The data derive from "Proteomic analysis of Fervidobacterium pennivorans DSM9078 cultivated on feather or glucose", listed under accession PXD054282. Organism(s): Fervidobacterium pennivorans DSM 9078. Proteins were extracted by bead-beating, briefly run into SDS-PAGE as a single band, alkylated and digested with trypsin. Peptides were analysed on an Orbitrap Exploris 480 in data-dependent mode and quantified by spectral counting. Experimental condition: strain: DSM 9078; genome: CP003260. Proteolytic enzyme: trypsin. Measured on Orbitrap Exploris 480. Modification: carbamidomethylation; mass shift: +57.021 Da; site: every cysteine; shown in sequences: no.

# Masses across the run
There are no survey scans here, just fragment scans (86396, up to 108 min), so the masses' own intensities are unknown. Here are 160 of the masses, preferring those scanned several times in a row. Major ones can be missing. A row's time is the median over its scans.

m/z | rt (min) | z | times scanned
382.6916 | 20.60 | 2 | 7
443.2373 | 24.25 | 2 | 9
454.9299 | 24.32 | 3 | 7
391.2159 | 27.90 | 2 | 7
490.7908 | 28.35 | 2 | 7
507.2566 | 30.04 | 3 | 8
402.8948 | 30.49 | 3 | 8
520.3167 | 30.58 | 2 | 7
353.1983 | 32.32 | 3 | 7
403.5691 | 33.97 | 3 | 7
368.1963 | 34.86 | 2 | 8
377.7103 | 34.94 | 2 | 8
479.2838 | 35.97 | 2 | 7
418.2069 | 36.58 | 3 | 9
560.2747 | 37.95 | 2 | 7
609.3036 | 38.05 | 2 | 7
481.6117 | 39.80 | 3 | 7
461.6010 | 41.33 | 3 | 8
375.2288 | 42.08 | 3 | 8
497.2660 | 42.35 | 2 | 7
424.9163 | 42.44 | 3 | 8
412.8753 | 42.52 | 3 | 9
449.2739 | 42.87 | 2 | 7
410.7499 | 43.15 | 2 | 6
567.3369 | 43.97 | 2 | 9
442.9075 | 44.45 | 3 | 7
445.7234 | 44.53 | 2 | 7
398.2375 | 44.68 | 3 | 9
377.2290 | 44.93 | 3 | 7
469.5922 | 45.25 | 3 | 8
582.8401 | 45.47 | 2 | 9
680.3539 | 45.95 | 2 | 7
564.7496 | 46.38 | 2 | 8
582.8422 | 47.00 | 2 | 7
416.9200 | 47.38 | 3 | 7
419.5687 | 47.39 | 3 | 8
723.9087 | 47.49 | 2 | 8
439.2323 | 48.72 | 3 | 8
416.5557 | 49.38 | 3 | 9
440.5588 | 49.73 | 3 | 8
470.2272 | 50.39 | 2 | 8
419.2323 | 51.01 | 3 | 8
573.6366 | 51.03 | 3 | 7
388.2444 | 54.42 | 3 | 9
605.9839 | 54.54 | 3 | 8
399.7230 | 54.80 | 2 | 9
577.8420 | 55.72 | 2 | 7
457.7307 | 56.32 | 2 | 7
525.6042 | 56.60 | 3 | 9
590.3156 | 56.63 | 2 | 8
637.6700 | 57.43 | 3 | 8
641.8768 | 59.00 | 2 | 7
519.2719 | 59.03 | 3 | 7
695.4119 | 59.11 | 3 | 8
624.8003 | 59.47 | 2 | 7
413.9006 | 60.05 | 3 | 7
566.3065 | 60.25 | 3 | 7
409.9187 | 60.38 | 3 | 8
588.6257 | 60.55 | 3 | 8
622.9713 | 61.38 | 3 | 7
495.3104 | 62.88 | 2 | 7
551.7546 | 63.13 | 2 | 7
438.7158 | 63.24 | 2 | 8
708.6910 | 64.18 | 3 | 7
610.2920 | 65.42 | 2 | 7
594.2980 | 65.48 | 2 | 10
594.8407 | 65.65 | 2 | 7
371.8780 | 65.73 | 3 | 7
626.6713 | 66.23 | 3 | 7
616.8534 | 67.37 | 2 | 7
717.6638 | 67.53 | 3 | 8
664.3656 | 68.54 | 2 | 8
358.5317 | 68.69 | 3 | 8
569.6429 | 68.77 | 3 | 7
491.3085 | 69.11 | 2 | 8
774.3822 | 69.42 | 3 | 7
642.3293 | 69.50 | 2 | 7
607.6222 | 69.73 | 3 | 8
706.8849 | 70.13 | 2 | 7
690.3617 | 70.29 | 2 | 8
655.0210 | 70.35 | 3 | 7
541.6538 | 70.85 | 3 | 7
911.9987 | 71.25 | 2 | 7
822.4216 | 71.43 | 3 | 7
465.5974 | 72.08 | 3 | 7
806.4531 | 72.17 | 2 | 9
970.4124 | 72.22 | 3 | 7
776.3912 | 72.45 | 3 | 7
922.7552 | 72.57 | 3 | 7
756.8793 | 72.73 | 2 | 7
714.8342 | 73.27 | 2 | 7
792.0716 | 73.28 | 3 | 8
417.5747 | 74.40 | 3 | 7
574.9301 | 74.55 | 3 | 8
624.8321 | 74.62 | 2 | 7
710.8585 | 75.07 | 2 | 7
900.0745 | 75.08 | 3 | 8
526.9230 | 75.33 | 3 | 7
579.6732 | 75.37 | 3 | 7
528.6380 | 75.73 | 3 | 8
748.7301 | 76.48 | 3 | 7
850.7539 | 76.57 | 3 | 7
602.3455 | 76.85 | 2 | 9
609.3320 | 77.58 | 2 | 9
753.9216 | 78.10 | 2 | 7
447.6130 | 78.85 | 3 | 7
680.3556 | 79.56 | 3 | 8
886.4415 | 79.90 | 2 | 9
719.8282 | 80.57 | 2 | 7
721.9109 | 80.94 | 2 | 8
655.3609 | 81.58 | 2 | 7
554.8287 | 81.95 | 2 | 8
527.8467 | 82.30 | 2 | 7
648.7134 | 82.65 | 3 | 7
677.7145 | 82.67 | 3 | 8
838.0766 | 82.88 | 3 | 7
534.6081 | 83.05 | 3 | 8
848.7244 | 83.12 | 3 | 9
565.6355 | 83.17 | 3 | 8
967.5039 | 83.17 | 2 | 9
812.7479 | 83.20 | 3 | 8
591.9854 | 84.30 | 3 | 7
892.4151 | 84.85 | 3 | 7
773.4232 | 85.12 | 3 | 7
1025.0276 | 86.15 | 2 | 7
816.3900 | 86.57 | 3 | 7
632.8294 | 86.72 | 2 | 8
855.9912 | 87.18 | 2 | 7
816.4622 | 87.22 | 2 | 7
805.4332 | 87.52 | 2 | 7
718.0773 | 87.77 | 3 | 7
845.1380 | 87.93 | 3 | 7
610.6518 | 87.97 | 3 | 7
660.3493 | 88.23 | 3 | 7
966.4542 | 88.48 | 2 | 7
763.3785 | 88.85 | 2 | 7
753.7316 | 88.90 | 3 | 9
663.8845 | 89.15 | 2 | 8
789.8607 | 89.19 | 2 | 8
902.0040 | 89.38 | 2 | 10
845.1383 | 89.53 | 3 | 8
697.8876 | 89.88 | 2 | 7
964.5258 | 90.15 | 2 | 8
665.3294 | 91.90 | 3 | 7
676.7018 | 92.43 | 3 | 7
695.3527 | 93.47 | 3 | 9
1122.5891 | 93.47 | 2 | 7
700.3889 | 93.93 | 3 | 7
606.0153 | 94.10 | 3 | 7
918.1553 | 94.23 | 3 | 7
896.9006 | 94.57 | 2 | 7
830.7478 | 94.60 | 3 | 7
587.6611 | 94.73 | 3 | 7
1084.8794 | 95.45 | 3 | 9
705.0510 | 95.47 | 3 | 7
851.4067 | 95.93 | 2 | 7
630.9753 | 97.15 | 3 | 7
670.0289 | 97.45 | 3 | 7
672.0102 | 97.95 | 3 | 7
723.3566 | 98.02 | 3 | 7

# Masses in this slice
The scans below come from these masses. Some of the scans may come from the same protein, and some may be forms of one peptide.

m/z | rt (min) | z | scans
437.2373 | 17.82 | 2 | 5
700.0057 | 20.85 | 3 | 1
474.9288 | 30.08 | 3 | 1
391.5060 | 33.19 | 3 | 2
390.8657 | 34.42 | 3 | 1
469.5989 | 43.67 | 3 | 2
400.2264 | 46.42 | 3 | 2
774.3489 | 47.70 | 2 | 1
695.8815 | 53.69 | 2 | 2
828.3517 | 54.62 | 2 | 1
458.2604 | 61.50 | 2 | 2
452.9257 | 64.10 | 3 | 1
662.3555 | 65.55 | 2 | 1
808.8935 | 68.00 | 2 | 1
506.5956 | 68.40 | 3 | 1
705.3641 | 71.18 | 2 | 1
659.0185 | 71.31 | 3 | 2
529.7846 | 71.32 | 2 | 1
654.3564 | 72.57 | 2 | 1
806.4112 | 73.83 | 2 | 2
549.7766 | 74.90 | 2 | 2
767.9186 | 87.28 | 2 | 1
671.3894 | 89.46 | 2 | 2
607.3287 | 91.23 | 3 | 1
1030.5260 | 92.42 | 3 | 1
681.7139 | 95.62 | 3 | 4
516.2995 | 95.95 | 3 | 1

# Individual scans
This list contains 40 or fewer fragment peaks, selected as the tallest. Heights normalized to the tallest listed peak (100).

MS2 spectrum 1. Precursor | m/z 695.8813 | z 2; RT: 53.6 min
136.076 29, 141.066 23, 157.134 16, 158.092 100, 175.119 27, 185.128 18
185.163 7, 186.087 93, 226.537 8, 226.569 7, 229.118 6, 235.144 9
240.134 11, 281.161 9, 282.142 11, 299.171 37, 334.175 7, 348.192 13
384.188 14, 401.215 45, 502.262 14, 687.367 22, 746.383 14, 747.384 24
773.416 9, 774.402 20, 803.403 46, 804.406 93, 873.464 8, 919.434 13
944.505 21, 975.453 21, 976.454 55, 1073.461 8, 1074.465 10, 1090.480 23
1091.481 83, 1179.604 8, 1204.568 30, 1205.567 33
Assignment: IAYVAVSPGEGISK
Posterior probability: 90%
Interpreted peaks: {"imm Y": 136.076, "a2": 157.134, "b2": 185.128, "b3": 348.192, "y7": 687.367, "y8": 774.402, "y9": 873.464, "y10": 944.505}

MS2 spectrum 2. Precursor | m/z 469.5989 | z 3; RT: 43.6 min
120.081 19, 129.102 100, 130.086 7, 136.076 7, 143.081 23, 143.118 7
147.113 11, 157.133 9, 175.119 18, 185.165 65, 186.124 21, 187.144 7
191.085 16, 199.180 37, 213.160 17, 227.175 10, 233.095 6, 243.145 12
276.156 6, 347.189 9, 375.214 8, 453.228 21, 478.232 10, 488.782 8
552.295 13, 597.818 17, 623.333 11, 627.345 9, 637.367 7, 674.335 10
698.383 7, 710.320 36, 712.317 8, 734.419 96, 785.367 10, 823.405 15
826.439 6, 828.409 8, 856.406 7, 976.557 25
Assignment: LVSMGGKPYLVSR
Posterior probability: 90%
Interpreted peaks: {"imm Y": 136.076, "y1": 175.119, "a2": 185.165, "b2": 213.160, "int(GGK)": 243.145, "y9^2+": 488.782, "y11^2+": 597.818, "y5": 637.367, "y6": 734.419, "y9": 976.557}

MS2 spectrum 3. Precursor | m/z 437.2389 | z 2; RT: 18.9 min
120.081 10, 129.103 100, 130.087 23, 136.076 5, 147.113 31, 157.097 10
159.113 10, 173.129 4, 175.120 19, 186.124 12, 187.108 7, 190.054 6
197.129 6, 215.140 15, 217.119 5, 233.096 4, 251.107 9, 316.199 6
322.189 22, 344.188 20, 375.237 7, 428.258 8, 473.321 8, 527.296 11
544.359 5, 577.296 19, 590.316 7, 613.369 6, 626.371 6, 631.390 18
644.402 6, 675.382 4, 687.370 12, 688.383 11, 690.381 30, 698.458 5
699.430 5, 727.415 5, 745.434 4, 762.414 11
Assignment: VSPGEGISK
Posterior probability: 50%
Interpreted peaks: {"y1-H2O": 129.103, "y1-NH3": 130.087, "y1": 147.113, "a2": 159.113, "b2": 187.108, "y2-NH3": 217.119, "y7^2+": 344.188, "y6": 590.316, "y7": 687.370}

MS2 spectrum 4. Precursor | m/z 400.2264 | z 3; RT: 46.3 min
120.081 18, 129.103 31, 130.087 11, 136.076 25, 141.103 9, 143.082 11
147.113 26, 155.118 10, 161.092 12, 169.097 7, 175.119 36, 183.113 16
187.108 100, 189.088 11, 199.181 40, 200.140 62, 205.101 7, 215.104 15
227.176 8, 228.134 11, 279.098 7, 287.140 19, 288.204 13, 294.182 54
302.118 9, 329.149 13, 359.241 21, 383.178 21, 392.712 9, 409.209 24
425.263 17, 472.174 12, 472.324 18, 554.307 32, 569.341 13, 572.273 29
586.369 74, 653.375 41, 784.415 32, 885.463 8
Assignment: LLSTMVEHIR
Posterior probability: 99%
Interpreted peaks: {"y1": 175.119, "a2": 199.181, "b2": 227.176, "y2": 288.204, "y6^2+": 392.712, "y3": 425.263, "y4": 554.307, "y5": 653.375, "y6": 784.415, "y7": 885.463}

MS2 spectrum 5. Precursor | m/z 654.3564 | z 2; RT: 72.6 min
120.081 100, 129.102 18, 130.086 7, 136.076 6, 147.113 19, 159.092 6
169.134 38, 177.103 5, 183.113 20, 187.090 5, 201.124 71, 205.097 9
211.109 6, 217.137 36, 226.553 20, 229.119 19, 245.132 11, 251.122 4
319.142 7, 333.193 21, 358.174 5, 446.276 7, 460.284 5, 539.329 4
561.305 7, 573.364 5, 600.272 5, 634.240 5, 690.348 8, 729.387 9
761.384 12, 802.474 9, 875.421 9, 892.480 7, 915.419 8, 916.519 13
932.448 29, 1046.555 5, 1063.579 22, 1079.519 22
Assignment: LMFNTQLEAIK
Posterior probability: 99%
Interpreted peaks: {"imm F": 120.081, "y1-H2O": 129.102, "y1-NH3": 130.086, "y1": 147.113, "a2": 217.137, "b2": 245.132, "y4": 460.284, "y5": 573.364, "y7": 802.474, "y8": 916.519, "y9-NH3": 1046.555, "y9": 1063.579}
Another precursor seems to contribute: EVFGNAEDIWK (2+), giving b2 229.119, y2 333.193, y3 446.276, y4 561.305, y5 690.348, y6 761.384, y8 932.448, y9 1079.519

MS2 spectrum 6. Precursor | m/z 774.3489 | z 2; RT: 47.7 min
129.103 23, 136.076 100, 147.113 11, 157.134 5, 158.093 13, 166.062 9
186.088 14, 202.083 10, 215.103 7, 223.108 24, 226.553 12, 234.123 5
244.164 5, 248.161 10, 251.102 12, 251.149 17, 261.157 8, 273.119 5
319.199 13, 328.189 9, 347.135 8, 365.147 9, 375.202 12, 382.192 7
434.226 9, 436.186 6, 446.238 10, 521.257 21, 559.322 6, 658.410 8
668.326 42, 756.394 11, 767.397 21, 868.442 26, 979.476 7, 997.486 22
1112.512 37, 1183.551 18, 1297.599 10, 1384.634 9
Assignment: YSNADETVFSDATK
Posterior probability: 99%
Interpreted peaks: {"y1-H2O": 129.103, "imm Y": 136.076, "y1": 147.113, "int(NA-CO)": 158.093, "int(NA)": 186.088, "int(SN)": 202.083, "a2": 223.108, "y2": 248.161, "b2": 251.102, "int(SNA)": 273.119, "y3": 319.199, "b3-H2O": 347.135, "b3": 365.147, "y4": 434.226, "b4": 436.186, "y5": 521.257, "y6": 668.326, "y7": 767.397, "y8": 868.442, "y9-H2O": 979.476, "y9": 997.486, "y10": 1112.512, "y11": 1183.551, "y12": 1297.599, "y13": 1384.634}

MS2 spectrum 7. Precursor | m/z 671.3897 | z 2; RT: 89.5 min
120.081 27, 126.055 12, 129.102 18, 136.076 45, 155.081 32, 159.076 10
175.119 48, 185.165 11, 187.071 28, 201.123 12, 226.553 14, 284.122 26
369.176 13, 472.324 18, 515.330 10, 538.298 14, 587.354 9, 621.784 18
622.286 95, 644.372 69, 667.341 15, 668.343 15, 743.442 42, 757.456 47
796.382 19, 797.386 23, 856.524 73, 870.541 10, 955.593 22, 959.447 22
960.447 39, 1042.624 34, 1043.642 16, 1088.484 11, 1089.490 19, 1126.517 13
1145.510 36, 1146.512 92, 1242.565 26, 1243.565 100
Assignment: GELSVIVEQVIR
Posterior probability: 99%
Interpreted peaks: {"a2": 159.076, "y1": 175.119, "b2": 187.071, "b4-H2O": 369.176, "y4": 515.330, "y5": 644.372, "y6": 743.442, "y7": 856.524, "y8": 955.593, "y9": 1042.624}

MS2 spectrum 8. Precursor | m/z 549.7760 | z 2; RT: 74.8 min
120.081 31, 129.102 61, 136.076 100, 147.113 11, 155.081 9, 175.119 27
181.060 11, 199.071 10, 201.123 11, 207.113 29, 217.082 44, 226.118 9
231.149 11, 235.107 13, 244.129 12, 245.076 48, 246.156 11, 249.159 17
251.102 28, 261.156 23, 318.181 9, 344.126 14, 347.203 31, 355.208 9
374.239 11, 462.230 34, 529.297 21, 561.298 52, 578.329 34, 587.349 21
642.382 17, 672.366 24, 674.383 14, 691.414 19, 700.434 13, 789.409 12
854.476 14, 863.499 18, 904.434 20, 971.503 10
Assignment: DEYLGFLNK
Posterior probability: 99%
Interpreted peaks: {"imm F": 120.081, "y1-H2O": 129.102, "imm Y": 136.076, "y1": 147.113, "a2": 217.082, "y2-NH3": 244.129, "b2": 245.076, "y2": 261.156, "int(LGF)": 318.181, "y3": 374.239, "y5-NH3": 561.298, "y5": 578.329, "y6-NH3": 674.383, "y6": 691.414, "y7": 854.476}

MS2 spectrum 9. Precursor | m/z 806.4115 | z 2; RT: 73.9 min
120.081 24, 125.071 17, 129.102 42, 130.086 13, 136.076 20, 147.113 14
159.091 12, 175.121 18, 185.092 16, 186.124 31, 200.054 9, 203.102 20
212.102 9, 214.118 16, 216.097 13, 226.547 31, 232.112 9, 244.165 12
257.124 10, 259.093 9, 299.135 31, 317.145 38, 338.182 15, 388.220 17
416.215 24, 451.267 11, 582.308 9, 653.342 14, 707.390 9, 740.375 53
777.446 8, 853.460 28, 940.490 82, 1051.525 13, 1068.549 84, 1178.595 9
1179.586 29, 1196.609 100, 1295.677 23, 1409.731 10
Assignment: TTNVQQSISAMIYR
Posterior probability: 99%
Interpreted peaks: {"imm Y": 136.076, "y1": 175.121, "b2-H2O": 185.092, "int(NV-CO)": 186.124, "b2": 203.102, "int(NV)": 214.118, "int(TN)": 216.097, "int(QQ)": 257.124, "b3-H2O": 299.135, "b3": 317.145, "y2": 338.182, "a4": 388.220, "b4": 416.215, "y3": 451.267, "y4": 582.308, "y5": 653.342, "y6": 740.375, "y7": 853.460, "y8": 940.490, "y9-NH3": 1051.525, "y9": 1068.549, "y10-H2O": 1178.595, "y10-NH3": 1179.586, "y10": 1196.609, "y11": 1295.677, "y12": 1409.731}

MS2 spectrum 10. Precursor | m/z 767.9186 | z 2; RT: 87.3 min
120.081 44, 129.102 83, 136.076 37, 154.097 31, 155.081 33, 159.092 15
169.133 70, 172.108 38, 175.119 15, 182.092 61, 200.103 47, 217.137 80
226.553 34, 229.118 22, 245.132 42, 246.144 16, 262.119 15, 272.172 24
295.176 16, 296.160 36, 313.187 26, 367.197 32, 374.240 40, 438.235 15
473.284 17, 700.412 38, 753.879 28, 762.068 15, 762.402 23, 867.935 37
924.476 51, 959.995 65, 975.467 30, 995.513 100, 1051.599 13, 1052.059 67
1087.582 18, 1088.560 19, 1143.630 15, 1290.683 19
Compared with scan 5, this peptide measures about 227.12 Da heavier. Shared peaks include that scan's b2. Shifted by that mass: that scan's y1 to 374.240 (y3 here), y8 to 1143.630 (y10 here), y9 to 1290.683 (y11 here).
Assignment: LMFNTQLEAIKNI
Posterior probability: 90%
Interpreted peaks: {"imm F": 120.081, "a2": 217.137, "y2-NH3": 229.118, "b2": 245.132, "y2": 246.144, "y3": 374.240, "y10": 1143.630, "y11": 1290.683}

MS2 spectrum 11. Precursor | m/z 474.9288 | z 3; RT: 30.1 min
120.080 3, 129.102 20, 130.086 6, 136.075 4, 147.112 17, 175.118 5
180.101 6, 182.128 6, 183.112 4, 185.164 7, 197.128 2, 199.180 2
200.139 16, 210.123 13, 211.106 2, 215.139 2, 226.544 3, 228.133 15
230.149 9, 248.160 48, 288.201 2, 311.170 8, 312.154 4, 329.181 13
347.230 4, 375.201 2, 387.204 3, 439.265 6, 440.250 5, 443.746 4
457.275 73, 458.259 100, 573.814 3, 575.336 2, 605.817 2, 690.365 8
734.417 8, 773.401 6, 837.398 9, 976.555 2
Compared with scan 2, the neutral mass is about 15.99 Da heavier. The peaks in common include that scan's y1, y6 and y9. Shifted by that mass, divided by the ion's charge: scan 2's y11^2+ to 605.817.
Assignment: LVSM(+15.99)GGKPYLVSR
Posterior probability: 90%
Interpreted peaks: {"imm Y": 136.075, "y1": 175.118, "a2": 185.164, "y10^3+": 375.201, "b5-CH4SO": 440.250, "y4-NH3": 457.275, "y11-CH4SO^2+": 573.814, "y11^2+": 605.817, "y6": 734.417, "y9": 976.555}

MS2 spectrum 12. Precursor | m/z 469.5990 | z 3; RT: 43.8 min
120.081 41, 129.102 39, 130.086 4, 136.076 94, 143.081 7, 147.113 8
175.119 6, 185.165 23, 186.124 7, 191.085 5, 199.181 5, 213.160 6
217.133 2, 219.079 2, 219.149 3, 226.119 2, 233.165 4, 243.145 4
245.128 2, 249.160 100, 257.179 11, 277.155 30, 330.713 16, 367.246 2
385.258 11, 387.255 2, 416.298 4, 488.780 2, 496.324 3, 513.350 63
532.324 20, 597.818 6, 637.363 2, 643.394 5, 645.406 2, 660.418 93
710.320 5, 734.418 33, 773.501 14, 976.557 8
The same precursor as scan 2 and at about the same time. Recurring here: scan 2's b2, y1, y5, y6, y9, y9^2+ and y11^2+.
Assignment: LVSMGGKPYLVSR
Posterior probability: 90%
Interpreted peaks: {"imm Y": 136.076, "y1": 175.119, "a2": 185.165, "b2": 213.160, "int(GGK)": 243.145, "y9^2+": 488.780, "y11^2+": 597.818, "y5": 637.363, "y6": 734.418, "y9": 976.557}

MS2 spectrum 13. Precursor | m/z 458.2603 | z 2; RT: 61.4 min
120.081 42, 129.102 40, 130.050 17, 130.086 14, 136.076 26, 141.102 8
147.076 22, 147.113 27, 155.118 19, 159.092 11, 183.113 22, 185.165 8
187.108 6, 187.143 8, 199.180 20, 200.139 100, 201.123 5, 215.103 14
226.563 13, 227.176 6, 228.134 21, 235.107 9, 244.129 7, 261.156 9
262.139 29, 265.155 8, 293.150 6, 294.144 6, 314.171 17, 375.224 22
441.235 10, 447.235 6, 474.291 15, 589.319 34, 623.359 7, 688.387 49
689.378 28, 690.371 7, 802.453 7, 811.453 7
Assignment: NLVDVLDK
Posterior probability: 99%
Interpreted peaks: {"y1-H2O": 129.102, "y1-NH3": 130.086, "y1": 147.113, "int(VD-CO)": 187.108, "a2": 200.139, "int(VD)": 215.103, "b2": 228.134, "y2-H2O": 244.129, "y2": 262.139, "int(VDV)": 314.171, "y3": 375.224, "y4": 474.291, "y5": 589.319, "y6": 688.387}

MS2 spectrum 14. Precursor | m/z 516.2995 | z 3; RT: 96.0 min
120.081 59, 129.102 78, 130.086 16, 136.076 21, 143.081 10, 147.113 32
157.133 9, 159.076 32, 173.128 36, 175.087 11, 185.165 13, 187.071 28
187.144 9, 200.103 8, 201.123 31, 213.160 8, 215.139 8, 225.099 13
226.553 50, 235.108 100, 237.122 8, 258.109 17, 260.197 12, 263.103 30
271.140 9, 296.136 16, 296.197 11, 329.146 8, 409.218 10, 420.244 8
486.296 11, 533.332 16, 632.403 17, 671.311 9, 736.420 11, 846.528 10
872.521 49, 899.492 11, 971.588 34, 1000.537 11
Assignment: DFLSIVGELNLAKK
Posterior probability: 90%
Interpreted peaks: {"imm F": 120.081, "y1-H2O": 129.102, "y1-NH3": 130.086, "y1": 147.113, "a2": 235.108, "b2": 263.103, "y9^2+": 486.296, "y8": 872.521, "y9": 971.588}

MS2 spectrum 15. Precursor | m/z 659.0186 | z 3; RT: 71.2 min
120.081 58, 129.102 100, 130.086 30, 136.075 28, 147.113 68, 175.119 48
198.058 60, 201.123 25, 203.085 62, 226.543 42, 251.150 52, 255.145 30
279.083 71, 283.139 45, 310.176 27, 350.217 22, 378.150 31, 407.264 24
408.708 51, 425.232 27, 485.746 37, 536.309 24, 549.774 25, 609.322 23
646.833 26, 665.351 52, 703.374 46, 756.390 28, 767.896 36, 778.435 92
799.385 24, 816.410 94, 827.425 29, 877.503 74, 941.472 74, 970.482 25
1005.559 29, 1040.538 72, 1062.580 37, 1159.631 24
Assignment: LHVHTNNPGQVIEEFLK
Posterior probability: 99%
Interpreted peaks: {"imm F": 120.081, "y1-H2O": 129.102, "y1-NH3": 130.086, "y1": 147.113, "b2": 251.150, "int(PGQ)": 283.139, "b3": 350.217, "y3": 407.264, "b7^2+": 408.708, "b9^2+": 485.746, "y4": 536.309, "b10^2+": 549.774, "y5": 665.351, "y6": 778.435, "b7-NH3": 799.385, "b7": 816.410, "y7": 877.503, "b9": 970.482, "y8": 1005.559, "y9": 1062.580, "y10": 1159.631}
Another precursor seems to contribute: M(+15.99)MVNAFAEVYK (2+), giving b2 279.083, y2 310.176, b3 378.150, y5 609.322, y6 756.390, y7 827.425, y8 941.472, y9 1040.538

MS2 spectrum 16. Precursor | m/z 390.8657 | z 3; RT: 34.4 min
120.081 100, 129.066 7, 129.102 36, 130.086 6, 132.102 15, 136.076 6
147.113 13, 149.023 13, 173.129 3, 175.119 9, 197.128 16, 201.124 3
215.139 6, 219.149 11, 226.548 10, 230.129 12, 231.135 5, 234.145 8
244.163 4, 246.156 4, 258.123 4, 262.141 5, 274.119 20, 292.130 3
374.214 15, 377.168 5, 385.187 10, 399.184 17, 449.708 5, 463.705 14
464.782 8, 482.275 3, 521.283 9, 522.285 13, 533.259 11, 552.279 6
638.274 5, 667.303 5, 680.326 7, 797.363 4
Assignment: CKLEEHEIL
Posterior probability: 55%
Interpreted peaks: {"y1": 132.102, "y6^2+": 385.187, "b6^2+": 399.184, "b7^2+": 463.705, "b6": 797.363}

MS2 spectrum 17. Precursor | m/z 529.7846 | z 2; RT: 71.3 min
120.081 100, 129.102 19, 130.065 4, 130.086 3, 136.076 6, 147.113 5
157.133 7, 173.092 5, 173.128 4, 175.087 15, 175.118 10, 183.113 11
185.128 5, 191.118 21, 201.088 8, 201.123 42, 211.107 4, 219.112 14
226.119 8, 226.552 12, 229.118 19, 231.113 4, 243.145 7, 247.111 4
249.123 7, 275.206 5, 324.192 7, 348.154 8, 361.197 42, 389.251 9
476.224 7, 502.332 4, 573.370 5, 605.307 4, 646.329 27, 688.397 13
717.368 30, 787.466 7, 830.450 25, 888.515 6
Assignment: EVLAGIDWR
Posterior probability: 99%
Interpreted peaks: {"y1": 175.118, "a2": 201.123, "b2-H2O": 211.107, "b2": 229.118, "b3-H2O": 324.192, "y2": 361.197, "y3": 476.224, "y5": 646.329, "y6": 717.368, "y7": 830.450}

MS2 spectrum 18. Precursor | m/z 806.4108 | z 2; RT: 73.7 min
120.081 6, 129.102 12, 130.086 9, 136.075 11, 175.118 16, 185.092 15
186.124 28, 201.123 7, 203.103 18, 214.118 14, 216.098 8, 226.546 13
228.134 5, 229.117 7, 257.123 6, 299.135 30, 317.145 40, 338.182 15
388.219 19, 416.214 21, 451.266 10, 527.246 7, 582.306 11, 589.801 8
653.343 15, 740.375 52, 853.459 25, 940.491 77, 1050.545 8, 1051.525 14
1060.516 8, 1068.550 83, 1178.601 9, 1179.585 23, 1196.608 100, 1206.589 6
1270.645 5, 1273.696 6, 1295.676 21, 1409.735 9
The same precursor as scan 9 and at about the same time. The peaks in common include scan 9's y4, y5, y6, y7, y8, y9, y10 and y11.
Assignment: TTNVQQSISAMIYR
Posterior probability: 99%
Interpreted peaks: {"imm Y": 136.075, "y1": 175.118, "b2-H2O": 185.092, "int(NV-CO)": 186.124, "int(SI)": 201.123, "b2": 203.103, "int(NV)": 214.118, "int(TN)": 216.098, "int(VQ)": 228.134, "int(QQ)": 257.123, "b3-H2O": 299.135, "b3": 317.145, "y2": 338.182, "a4": 388.219, "b4": 416.214, "y3": 451.266, "b5-NH3": 527.246, "y4": 582.306, "y10-H2O^2+": 589.801, "y5": 653.343, "y6": 740.375, "y7": 853.459, "y8": 940.491, "y9-H2O": 1050.545, "y9-NH3": 1051.525, "y9": 1068.550, "y10-H2O": 1178.601, "y10-NH3": 1179.585, "y10": 1196.608, "y11": 1295.676}

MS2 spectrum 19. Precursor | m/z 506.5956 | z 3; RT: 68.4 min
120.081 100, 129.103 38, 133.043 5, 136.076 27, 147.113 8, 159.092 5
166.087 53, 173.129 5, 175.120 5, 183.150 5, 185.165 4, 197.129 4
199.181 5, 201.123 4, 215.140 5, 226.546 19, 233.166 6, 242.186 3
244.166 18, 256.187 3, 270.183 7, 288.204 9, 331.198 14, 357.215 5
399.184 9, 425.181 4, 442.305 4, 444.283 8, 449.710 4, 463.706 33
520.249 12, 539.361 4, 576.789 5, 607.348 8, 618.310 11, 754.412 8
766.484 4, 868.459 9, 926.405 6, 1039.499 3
Assignment: CKLEEHEILTVF
Posterior probability: 50%
Interpreted peaks: {"imm F": 120.081, "a1": 133.043, "y1": 166.087, "int(TV-CO)": 173.129, "int(LT-H2O)": 197.129, "int(TV)": 201.123, "int(LT)": 215.140, "int(KL)": 242.186, "b6^2+": 399.184, "b7^2+": 463.706, "b8^2+": 520.249, "b9^2+": 576.789, "b10-H2O^2+": 618.310, "b7": 926.405, "b8": 1039.499}

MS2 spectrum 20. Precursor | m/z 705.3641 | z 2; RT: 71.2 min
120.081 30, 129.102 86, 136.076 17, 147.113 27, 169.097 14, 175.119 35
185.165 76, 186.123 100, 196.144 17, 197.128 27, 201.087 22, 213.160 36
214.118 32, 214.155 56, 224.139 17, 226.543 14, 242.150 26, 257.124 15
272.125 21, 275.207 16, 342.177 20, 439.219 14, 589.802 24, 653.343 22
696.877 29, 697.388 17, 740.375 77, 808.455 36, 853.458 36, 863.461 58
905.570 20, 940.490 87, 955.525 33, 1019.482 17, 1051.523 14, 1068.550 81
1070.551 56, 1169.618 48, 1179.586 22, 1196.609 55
Compared with scan 18, this peptide measures about 202.09 Da lighter. Shared peaks include scan 18's y1, y5, y6, y7, y8, y9 and y10. Shifted by that mass: that scan's b4 to 214.118 (b2 here).
Assignment: NVQQSISAMIYR
Posterior probability: 99%
Interpreted peaks: {"imm Y": 136.076, "y1": 175.119, "a2": 186.123, "b2": 214.118, "int(QQ)": 257.124, "b3": 342.177, "y10-H2O^2+": 589.802, "y5": 653.343, "y6": 740.375, "y7": 853.458, "y8": 940.490, "y9-NH3": 1051.523, "y9": 1068.550, "y10-NH3": 1179.586, "y10": 1196.609}

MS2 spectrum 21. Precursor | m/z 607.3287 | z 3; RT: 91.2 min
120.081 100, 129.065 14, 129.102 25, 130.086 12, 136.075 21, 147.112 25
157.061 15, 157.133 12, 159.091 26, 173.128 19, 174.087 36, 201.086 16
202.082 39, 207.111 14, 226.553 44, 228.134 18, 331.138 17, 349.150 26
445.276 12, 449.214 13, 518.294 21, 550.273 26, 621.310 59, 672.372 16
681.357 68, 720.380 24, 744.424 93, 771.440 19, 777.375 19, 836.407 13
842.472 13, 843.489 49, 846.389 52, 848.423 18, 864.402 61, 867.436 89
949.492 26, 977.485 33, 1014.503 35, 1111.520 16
Assignment: MNRDFLSIVGELNLAK
Posterior probability: 90%
Interpreted peaks: {"imm F": 120.081, "y1-H2O": 129.102, "y1-NH3": 130.086, "y1": 147.112, "y4": 445.276, "y7": 744.424, "b6": 777.375, "a7": 836.407, "y8": 843.489, "b7-H2O": 846.389, "b7": 864.402, "a8": 949.492, "b8": 977.485}
Another precursor seems to contribute: YPGIQLVAEQVANFNR (3+), giving y4 550.273, y5 621.310, b6 672.372, y6 720.380, b7 771.440, b8 842.472

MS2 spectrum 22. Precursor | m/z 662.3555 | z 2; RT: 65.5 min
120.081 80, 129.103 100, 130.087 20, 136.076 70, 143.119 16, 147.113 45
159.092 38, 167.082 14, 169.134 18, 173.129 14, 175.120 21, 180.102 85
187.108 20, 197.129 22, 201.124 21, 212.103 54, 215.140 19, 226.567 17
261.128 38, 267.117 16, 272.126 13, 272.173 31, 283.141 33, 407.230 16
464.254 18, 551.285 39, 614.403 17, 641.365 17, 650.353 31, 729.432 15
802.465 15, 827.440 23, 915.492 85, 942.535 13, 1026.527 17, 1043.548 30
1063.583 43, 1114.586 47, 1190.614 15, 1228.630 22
Relative to scan 5, the neutral mass is about 16.00 Da heavier. The peaks in common include scan 5's y1, y7 and y9. Shifted by that mass: that scan's b2 to 261.128.
Assignment: LM(+15.99)FNTQLEAIK
Posterior probability: 90%
Interpreted peaks: {"imm F": 120.081, "y1-H2O": 129.103, "y1-NH3": 130.087, "y1": 147.113, "b2-CH4SO": 197.129, "b2": 261.128, "y7": 802.465, "y9": 1063.583}

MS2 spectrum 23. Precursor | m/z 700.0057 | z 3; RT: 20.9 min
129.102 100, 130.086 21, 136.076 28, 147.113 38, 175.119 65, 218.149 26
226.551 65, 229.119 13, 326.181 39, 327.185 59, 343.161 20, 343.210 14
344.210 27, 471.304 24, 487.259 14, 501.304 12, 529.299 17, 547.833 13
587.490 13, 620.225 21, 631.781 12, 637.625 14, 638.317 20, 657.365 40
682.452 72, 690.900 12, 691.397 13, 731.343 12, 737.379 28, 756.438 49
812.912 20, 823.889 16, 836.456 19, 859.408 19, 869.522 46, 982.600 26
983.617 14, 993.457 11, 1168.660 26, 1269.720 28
Assignment: IDNMKEQHEHVVGEAYAK
Posterior probability: 99%
Interpreted peaks: {"y1-H2O": 129.102, "y1-NH3": 130.086, "imm Y": 136.076, "y1": 147.113, "y2": 218.149, "b2": 229.119, "b3": 343.161, "y9^2+": 487.259, "b10^2+": 631.781, "y6": 638.317, "b6": 731.343, "y7": 737.379, "y14^2+": 812.912, "b14^2+": 823.889, "y8": 836.456, "b7": 859.408}

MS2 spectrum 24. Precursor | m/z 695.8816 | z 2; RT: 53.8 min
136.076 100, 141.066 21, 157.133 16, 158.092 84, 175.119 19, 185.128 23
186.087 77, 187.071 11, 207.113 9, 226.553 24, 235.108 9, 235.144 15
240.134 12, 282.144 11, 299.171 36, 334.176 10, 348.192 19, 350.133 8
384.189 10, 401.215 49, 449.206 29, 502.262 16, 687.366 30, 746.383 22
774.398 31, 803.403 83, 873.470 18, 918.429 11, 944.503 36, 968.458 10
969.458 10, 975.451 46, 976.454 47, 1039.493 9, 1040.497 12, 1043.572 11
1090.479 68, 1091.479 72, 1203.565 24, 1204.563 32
Same precursor as scan 1 and at about the same time. Recurring here: scan 1's b2, b3, y7, y8, y9 and y10.
Assignment: IAYVAVSPGEGISK
Posterior probability: 90%
Interpreted peaks: {"imm Y": 136.076, "a2": 157.133, "b2": 185.128, "int(AYV)": 334.176, "b3": 348.192, "y7": 687.366, "y8": 774.398, "y9": 873.470, "y10": 944.503, "y11": 1043.572}

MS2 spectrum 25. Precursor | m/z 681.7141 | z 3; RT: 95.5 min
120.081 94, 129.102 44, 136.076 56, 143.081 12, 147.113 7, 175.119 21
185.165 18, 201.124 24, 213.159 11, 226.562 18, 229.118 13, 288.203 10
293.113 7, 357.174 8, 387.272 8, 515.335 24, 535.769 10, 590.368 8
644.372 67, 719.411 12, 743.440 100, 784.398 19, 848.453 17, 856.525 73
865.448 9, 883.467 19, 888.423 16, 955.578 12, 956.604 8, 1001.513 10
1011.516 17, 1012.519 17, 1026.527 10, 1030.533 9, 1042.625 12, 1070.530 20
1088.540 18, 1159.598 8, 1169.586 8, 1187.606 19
Relative to scan 7, the neutral mass is about 701.36 Da heavier. Shared peaks include that scan's y1, y4, y5, y6, y7 and y9. Moved by the same mass: that scan's b2 to 888.423 (b9 here).
Assignment: AAGCTLKGELSVIVEQVIR
Posterior probability: 99%
Interpreted peaks: {"b2": 143.081, "y1": 175.119, "int(VI-CO)": 185.165, "int(LS)": 201.124, "int(VI)": 213.159, "int(VE)": 229.118, "y2": 288.203, "int(VEQ)": 357.174, "y3": 387.272, "y4": 515.335, "b11-H2O^2+": 535.769, "y5": 644.372, "y6": 743.440, "y7": 856.525, "b9": 888.423, "b10": 1001.513, "y9": 1042.625, "b11-H2O": 1070.530, "b11": 1088.540, "b12": 1187.606}

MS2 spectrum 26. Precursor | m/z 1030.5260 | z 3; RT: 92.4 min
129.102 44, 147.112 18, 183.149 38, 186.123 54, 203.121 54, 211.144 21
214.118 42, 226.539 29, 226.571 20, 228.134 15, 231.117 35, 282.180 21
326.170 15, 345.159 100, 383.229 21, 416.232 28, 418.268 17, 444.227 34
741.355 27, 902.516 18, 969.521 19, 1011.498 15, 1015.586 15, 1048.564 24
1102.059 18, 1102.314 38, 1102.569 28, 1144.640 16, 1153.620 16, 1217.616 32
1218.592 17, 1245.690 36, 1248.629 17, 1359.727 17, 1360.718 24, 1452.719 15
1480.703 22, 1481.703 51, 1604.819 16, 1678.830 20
Assignment: VLKDLGVDEIISGGQSM(+15.99)NPSM(+15.99)ADILDAIR
Posterior probability: 50%
Interpreted peaks: {"b9": 969.521, "y10-H2O": 1102.569, "y11-CH4SO": 1153.620, "y11": 1217.616}

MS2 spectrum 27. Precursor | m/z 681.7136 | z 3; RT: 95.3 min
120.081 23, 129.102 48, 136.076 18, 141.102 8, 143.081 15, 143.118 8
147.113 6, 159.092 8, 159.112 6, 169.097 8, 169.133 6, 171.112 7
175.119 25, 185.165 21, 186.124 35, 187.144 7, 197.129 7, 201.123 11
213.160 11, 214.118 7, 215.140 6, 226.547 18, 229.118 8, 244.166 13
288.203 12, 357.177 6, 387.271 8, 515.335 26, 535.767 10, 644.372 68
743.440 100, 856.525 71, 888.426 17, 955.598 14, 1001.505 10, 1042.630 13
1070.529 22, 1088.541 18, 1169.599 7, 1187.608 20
The same precursor as scan 25 and at about the same time. The peaks in common include scan 25's y1, y2, y3, y4, y5, y6, y7 and y9.
Assignment: AAGCTLKGELSVIVEQVIR
Posterior probability: 99%
Interpreted peaks: {"b2": 143.081, "y1": 175.119, "int(VI-CO)": 185.165, "int(KG)": 186.124, "int(TL-CO)": 187.144, "int(TL-H2O)": 197.129, "int(LS)": 201.123, "int(VI)": 213.160, "int(TL)": 215.140, "int(VE)": 229.118, "y2": 288.203, "int(VEQ)": 357.177, "y3": 387.271, "y4": 515.335, "b11-H2O^2+": 535.767, "y5": 644.372, "y6": 743.440, "y7": 856.525, "b9": 888.426, "y8": 955.598, "b10": 1001.505, "y9": 1042.630, "b11-H2O": 1070.529, "b11": 1088.541, "b12-H2O": 1169.599, "b12": 1187.608}

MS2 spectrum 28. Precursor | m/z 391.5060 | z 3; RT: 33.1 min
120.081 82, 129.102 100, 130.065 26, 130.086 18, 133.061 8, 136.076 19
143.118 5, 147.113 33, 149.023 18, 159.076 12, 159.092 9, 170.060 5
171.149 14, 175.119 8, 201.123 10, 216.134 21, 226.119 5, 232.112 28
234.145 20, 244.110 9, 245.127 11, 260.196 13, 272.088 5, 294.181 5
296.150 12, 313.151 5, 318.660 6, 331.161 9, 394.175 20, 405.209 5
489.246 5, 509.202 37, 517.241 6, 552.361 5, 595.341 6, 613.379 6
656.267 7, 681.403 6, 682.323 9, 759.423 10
Assignment: SKDWFDCSK
Posterior probability: 99%
Interpreted peaks: {"imm F": 120.081, "y1-H2O": 129.102, "y1-NH3": 130.086, "y1": 147.113, "imm W": 159.092, "b2": 216.134, "y2": 234.145, "b3-H2O": 313.151, "b3": 331.161, "y3": 394.175, "a4": 489.246, "y4": 509.202, "b4": 517.241, "y5": 656.267}

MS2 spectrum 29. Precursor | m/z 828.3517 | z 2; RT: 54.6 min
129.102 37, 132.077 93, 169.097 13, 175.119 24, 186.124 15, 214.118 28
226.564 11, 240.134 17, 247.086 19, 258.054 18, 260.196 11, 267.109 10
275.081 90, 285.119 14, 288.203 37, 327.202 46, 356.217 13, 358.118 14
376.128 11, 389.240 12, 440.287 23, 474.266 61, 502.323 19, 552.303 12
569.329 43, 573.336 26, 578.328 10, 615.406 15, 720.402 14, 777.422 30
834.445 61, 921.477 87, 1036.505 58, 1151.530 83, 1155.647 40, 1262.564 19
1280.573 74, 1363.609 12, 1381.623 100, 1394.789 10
Assignment: NCTEDDSGGFVGELR
Posterior probability: 99%
Interpreted peaks: {"y1": 175.119, "a2": 247.086, "b2-NH3": 258.054, "b2": 275.081, "y2": 288.203, "b3-H2O": 358.118, "b3": 376.128, "y4": 474.266, "y5": 573.336, "y6": 720.402, "y7": 777.422, "y8": 834.445, "y9": 921.477, "y10": 1036.505, "y11": 1151.530, "y12-H2O": 1262.564, "y12": 1280.573, "y13-H2O": 1363.609, "y13": 1381.623}

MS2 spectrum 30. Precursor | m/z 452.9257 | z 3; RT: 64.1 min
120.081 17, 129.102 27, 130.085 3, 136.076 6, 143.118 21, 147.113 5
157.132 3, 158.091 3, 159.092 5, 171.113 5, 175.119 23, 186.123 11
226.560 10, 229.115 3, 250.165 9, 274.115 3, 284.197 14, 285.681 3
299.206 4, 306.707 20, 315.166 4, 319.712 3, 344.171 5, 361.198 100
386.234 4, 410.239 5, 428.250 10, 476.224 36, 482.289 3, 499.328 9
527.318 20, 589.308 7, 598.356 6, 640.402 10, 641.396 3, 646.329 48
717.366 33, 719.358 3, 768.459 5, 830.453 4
Against scan 17, this peptide measures about 298.20 Da heavier. Recurring here: that scan's y1, y2, y3, y5, y6 and y7. Shifted by that mass: that scan's b2 to 527.318 (b5 here).
Assignment: LGKEVLAGIDWR
Posterior probability: 99%
Interpreted peaks: {"a2": 143.118, "y1-NH3": 158.091, "imm W": 159.092, "b2": 171.113, "y1": 175.119, "int(GK)": 186.123, "int(VLA)": 284.197, "b3": 299.206, "int(GKE)": 315.166, "y2-NH3": 344.171, "y2": 361.198, "b4-H2O": 410.239, "b4": 428.250, "y3": 476.224, "b5": 527.318, "y4": 589.308, "b6": 640.402, "y5": 646.329, "y6": 717.366, "b8": 768.459, "y7": 830.453}

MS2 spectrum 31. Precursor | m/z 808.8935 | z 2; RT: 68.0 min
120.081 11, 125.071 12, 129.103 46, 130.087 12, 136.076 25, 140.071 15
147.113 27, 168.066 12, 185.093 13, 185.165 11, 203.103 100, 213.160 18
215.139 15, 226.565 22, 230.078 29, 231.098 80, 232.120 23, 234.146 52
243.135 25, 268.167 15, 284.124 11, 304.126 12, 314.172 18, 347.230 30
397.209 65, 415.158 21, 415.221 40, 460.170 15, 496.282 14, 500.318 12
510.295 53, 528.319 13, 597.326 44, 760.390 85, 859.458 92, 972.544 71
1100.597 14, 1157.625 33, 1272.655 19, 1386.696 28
Assignment: TENDGQIVYSYLSK
Posterior probability: 99%
Interpreted peaks: {"y1-H2O": 129.103, "y1-NH3": 130.087, "imm Y": 136.076, "y1": 147.113, "int(IV-CO)": 185.165, "a2": 203.103, "int(IV)": 213.160, "int(ND)": 230.078, "b2": 231.098, "y2": 234.146, "y3": 347.230, "int(NDGQ)": 415.158, "b4": 460.170, "y4": 510.295, "y5": 597.326, "y6": 760.390, "y7": 859.458, "y8": 972.544, "y9": 1100.597, "y10": 1157.625, "y11": 1272.655, "y12": 1386.696}

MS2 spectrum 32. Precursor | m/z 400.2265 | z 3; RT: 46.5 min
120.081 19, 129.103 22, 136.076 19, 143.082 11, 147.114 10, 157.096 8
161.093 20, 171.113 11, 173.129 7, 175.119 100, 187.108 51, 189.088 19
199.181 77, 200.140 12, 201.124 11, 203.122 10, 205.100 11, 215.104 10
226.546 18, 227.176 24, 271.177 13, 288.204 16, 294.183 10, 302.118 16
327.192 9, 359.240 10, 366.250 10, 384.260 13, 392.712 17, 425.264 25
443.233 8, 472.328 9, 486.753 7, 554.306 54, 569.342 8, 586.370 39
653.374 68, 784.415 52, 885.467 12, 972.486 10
Same precursor as scan 4 and at about the same time. The peaks in common include that scan's y1, y2, y3, y4, y5, y6, y6^2+ and y7.
Assignment: LLSTMVEHIR
Posterior probability: 99%
Interpreted peaks: {"int(ST-CO)": 161.093, "int(LS-CO)": 173.129, "y1": 175.119, "int(ST)": 189.088, "a2": 199.181, "int(LS)": 201.124, "b2": 227.176, "y2-NH3": 271.177, "y2": 288.204, "y5^2+": 327.192, "y6^2+": 392.712, "y3": 425.264, "y7^2+": 443.233, "y8^2+": 486.753, "y4": 554.306, "y5": 653.374, "y6": 784.415, "y7": 885.467}

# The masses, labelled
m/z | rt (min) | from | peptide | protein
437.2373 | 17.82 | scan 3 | VSPGEGISK (only a guess) | DAK2 domain fusion protein YloV (H9U9M4), if the peptide is right
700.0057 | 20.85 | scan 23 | IDNMKEQHEHVVGEAYAK | DAK2 domain fusion protein YloV (H9U9M4)
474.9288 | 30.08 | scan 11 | LVSM(+15.99)GGKPYLVSR | Exopolyphosphatase-like enzyme (H9UBL0)
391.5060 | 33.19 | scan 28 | SKDWFDCSK | Exopolyphosphatase-like enzyme (H9UBL0)
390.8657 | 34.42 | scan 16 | CKLEEHEIL (uncertain) | DAK2 domain fusion protein YloV (H9U9M4), if the peptide is right
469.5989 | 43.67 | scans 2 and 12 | LVSMGGKPYLVSR | Exopolyphosphatase-like enzyme (H9UBL0)
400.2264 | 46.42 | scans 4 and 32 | LLSTMVEHIR | Exopolyphosphatase-like enzyme (H9UBL0)
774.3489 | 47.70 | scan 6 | YSNADETVFSDATK | Exopolyphosphatase-like enzyme (H9UBL0)
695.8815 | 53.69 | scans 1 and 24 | IAYVAVSPGEGISK | DAK2 domain fusion protein YloV (H9U9M4)
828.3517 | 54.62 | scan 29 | NCTEDDSGGFVGELR | Exopolyphosphatase-like enzyme (H9UBL0)
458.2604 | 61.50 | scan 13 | NLVDVLDK | DAK2 domain fusion protein YloV (H9U9M4)
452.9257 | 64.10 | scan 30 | LGKEVLAGIDWR | Exopolyphosphatase-like enzyme (H9UBL0)
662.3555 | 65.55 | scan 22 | LM(+15.99)FNTQLEAIK | Exopolyphosphatase-like enzyme (H9UBL0)
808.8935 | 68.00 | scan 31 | TENDGQIVYSYLSK | Exopolyphosphatase-like enzyme (H9UBL0)
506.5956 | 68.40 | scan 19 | CKLEEHEILTVF (only a guess) | DAK2 domain fusion protein YloV (H9U9M4), if the peptide is right
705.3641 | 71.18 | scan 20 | NVQQSISAMIYR | DAK2 domain fusion protein YloV (H9U9M4)
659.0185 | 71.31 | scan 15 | LHVHTNNPGQVIEEFLK | DAK2 domain fusion protein YloV (H9U9M4)
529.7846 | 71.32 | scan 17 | EVLAGIDWR | Exopolyphosphatase-like enzyme (H9UBL0)
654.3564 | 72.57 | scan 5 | LMFNTQLEAIK | Exopolyphosphatase-like enzyme (H9UBL0)
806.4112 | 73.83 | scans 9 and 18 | TTNVQQSISAMIYR | DAK2 domain fusion protein YloV (H9U9M4)
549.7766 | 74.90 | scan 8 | DEYLGFLNK | DAK2 domain fusion protein YloV (H9U9M4)
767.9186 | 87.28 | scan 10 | LMFNTQLEAIKNI | Exopolyphosphatase-like enzyme (H9UBL0)
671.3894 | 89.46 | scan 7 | GELSVIVEQVIR | Exopolyphosphatase-like enzyme (H9UBL0)
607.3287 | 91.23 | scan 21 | MNRDFLSIVGELNLAK | Exopolyphosphatase-like enzyme (H9UBL0)
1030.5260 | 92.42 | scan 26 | VLKDLGVDEIISGGQSM(+15.99)NPSM(+15.99)ADILDAIR (uncertain) | DAK2 domain fusion protein YloV (H9U9M4), if the peptide is right
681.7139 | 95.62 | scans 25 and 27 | AAGCTLKGELSVIVEQVIR | Exopolyphosphatase-like enzyme (H9UBL0)
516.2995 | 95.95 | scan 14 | DFLSIVGELNLAKK | Exopolyphosphatase-like enzyme (H9UBL0)

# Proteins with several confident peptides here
- Scans 1, 8, 9, 13, 15, 18, 20, 23 and 24: 7 peptides of DAK2 domain fusion protein YloV (Ferpe_0055, H9U9M4). These scans cover residues 273-289, 298-315, 321-334, 402-415, 456-464 and 472-479 of its 538 residues. Scans 3, 16, 19 and 26 may belong here too.
- Scans 2, 4, 5, 6, 7, 10, 11, 12, 14, 17, 21, 22, 25, 27, 28, 29, 30, 31 and 32: 14 peptides of Exopolyphosphatase-like enzyme (Ferpe_0786, H9UBL0). These scans cover residues 1-17, 44-55, 169-195, 207-230, 237-251, 276-284, 297-315 and 319-331 of its 331 residues.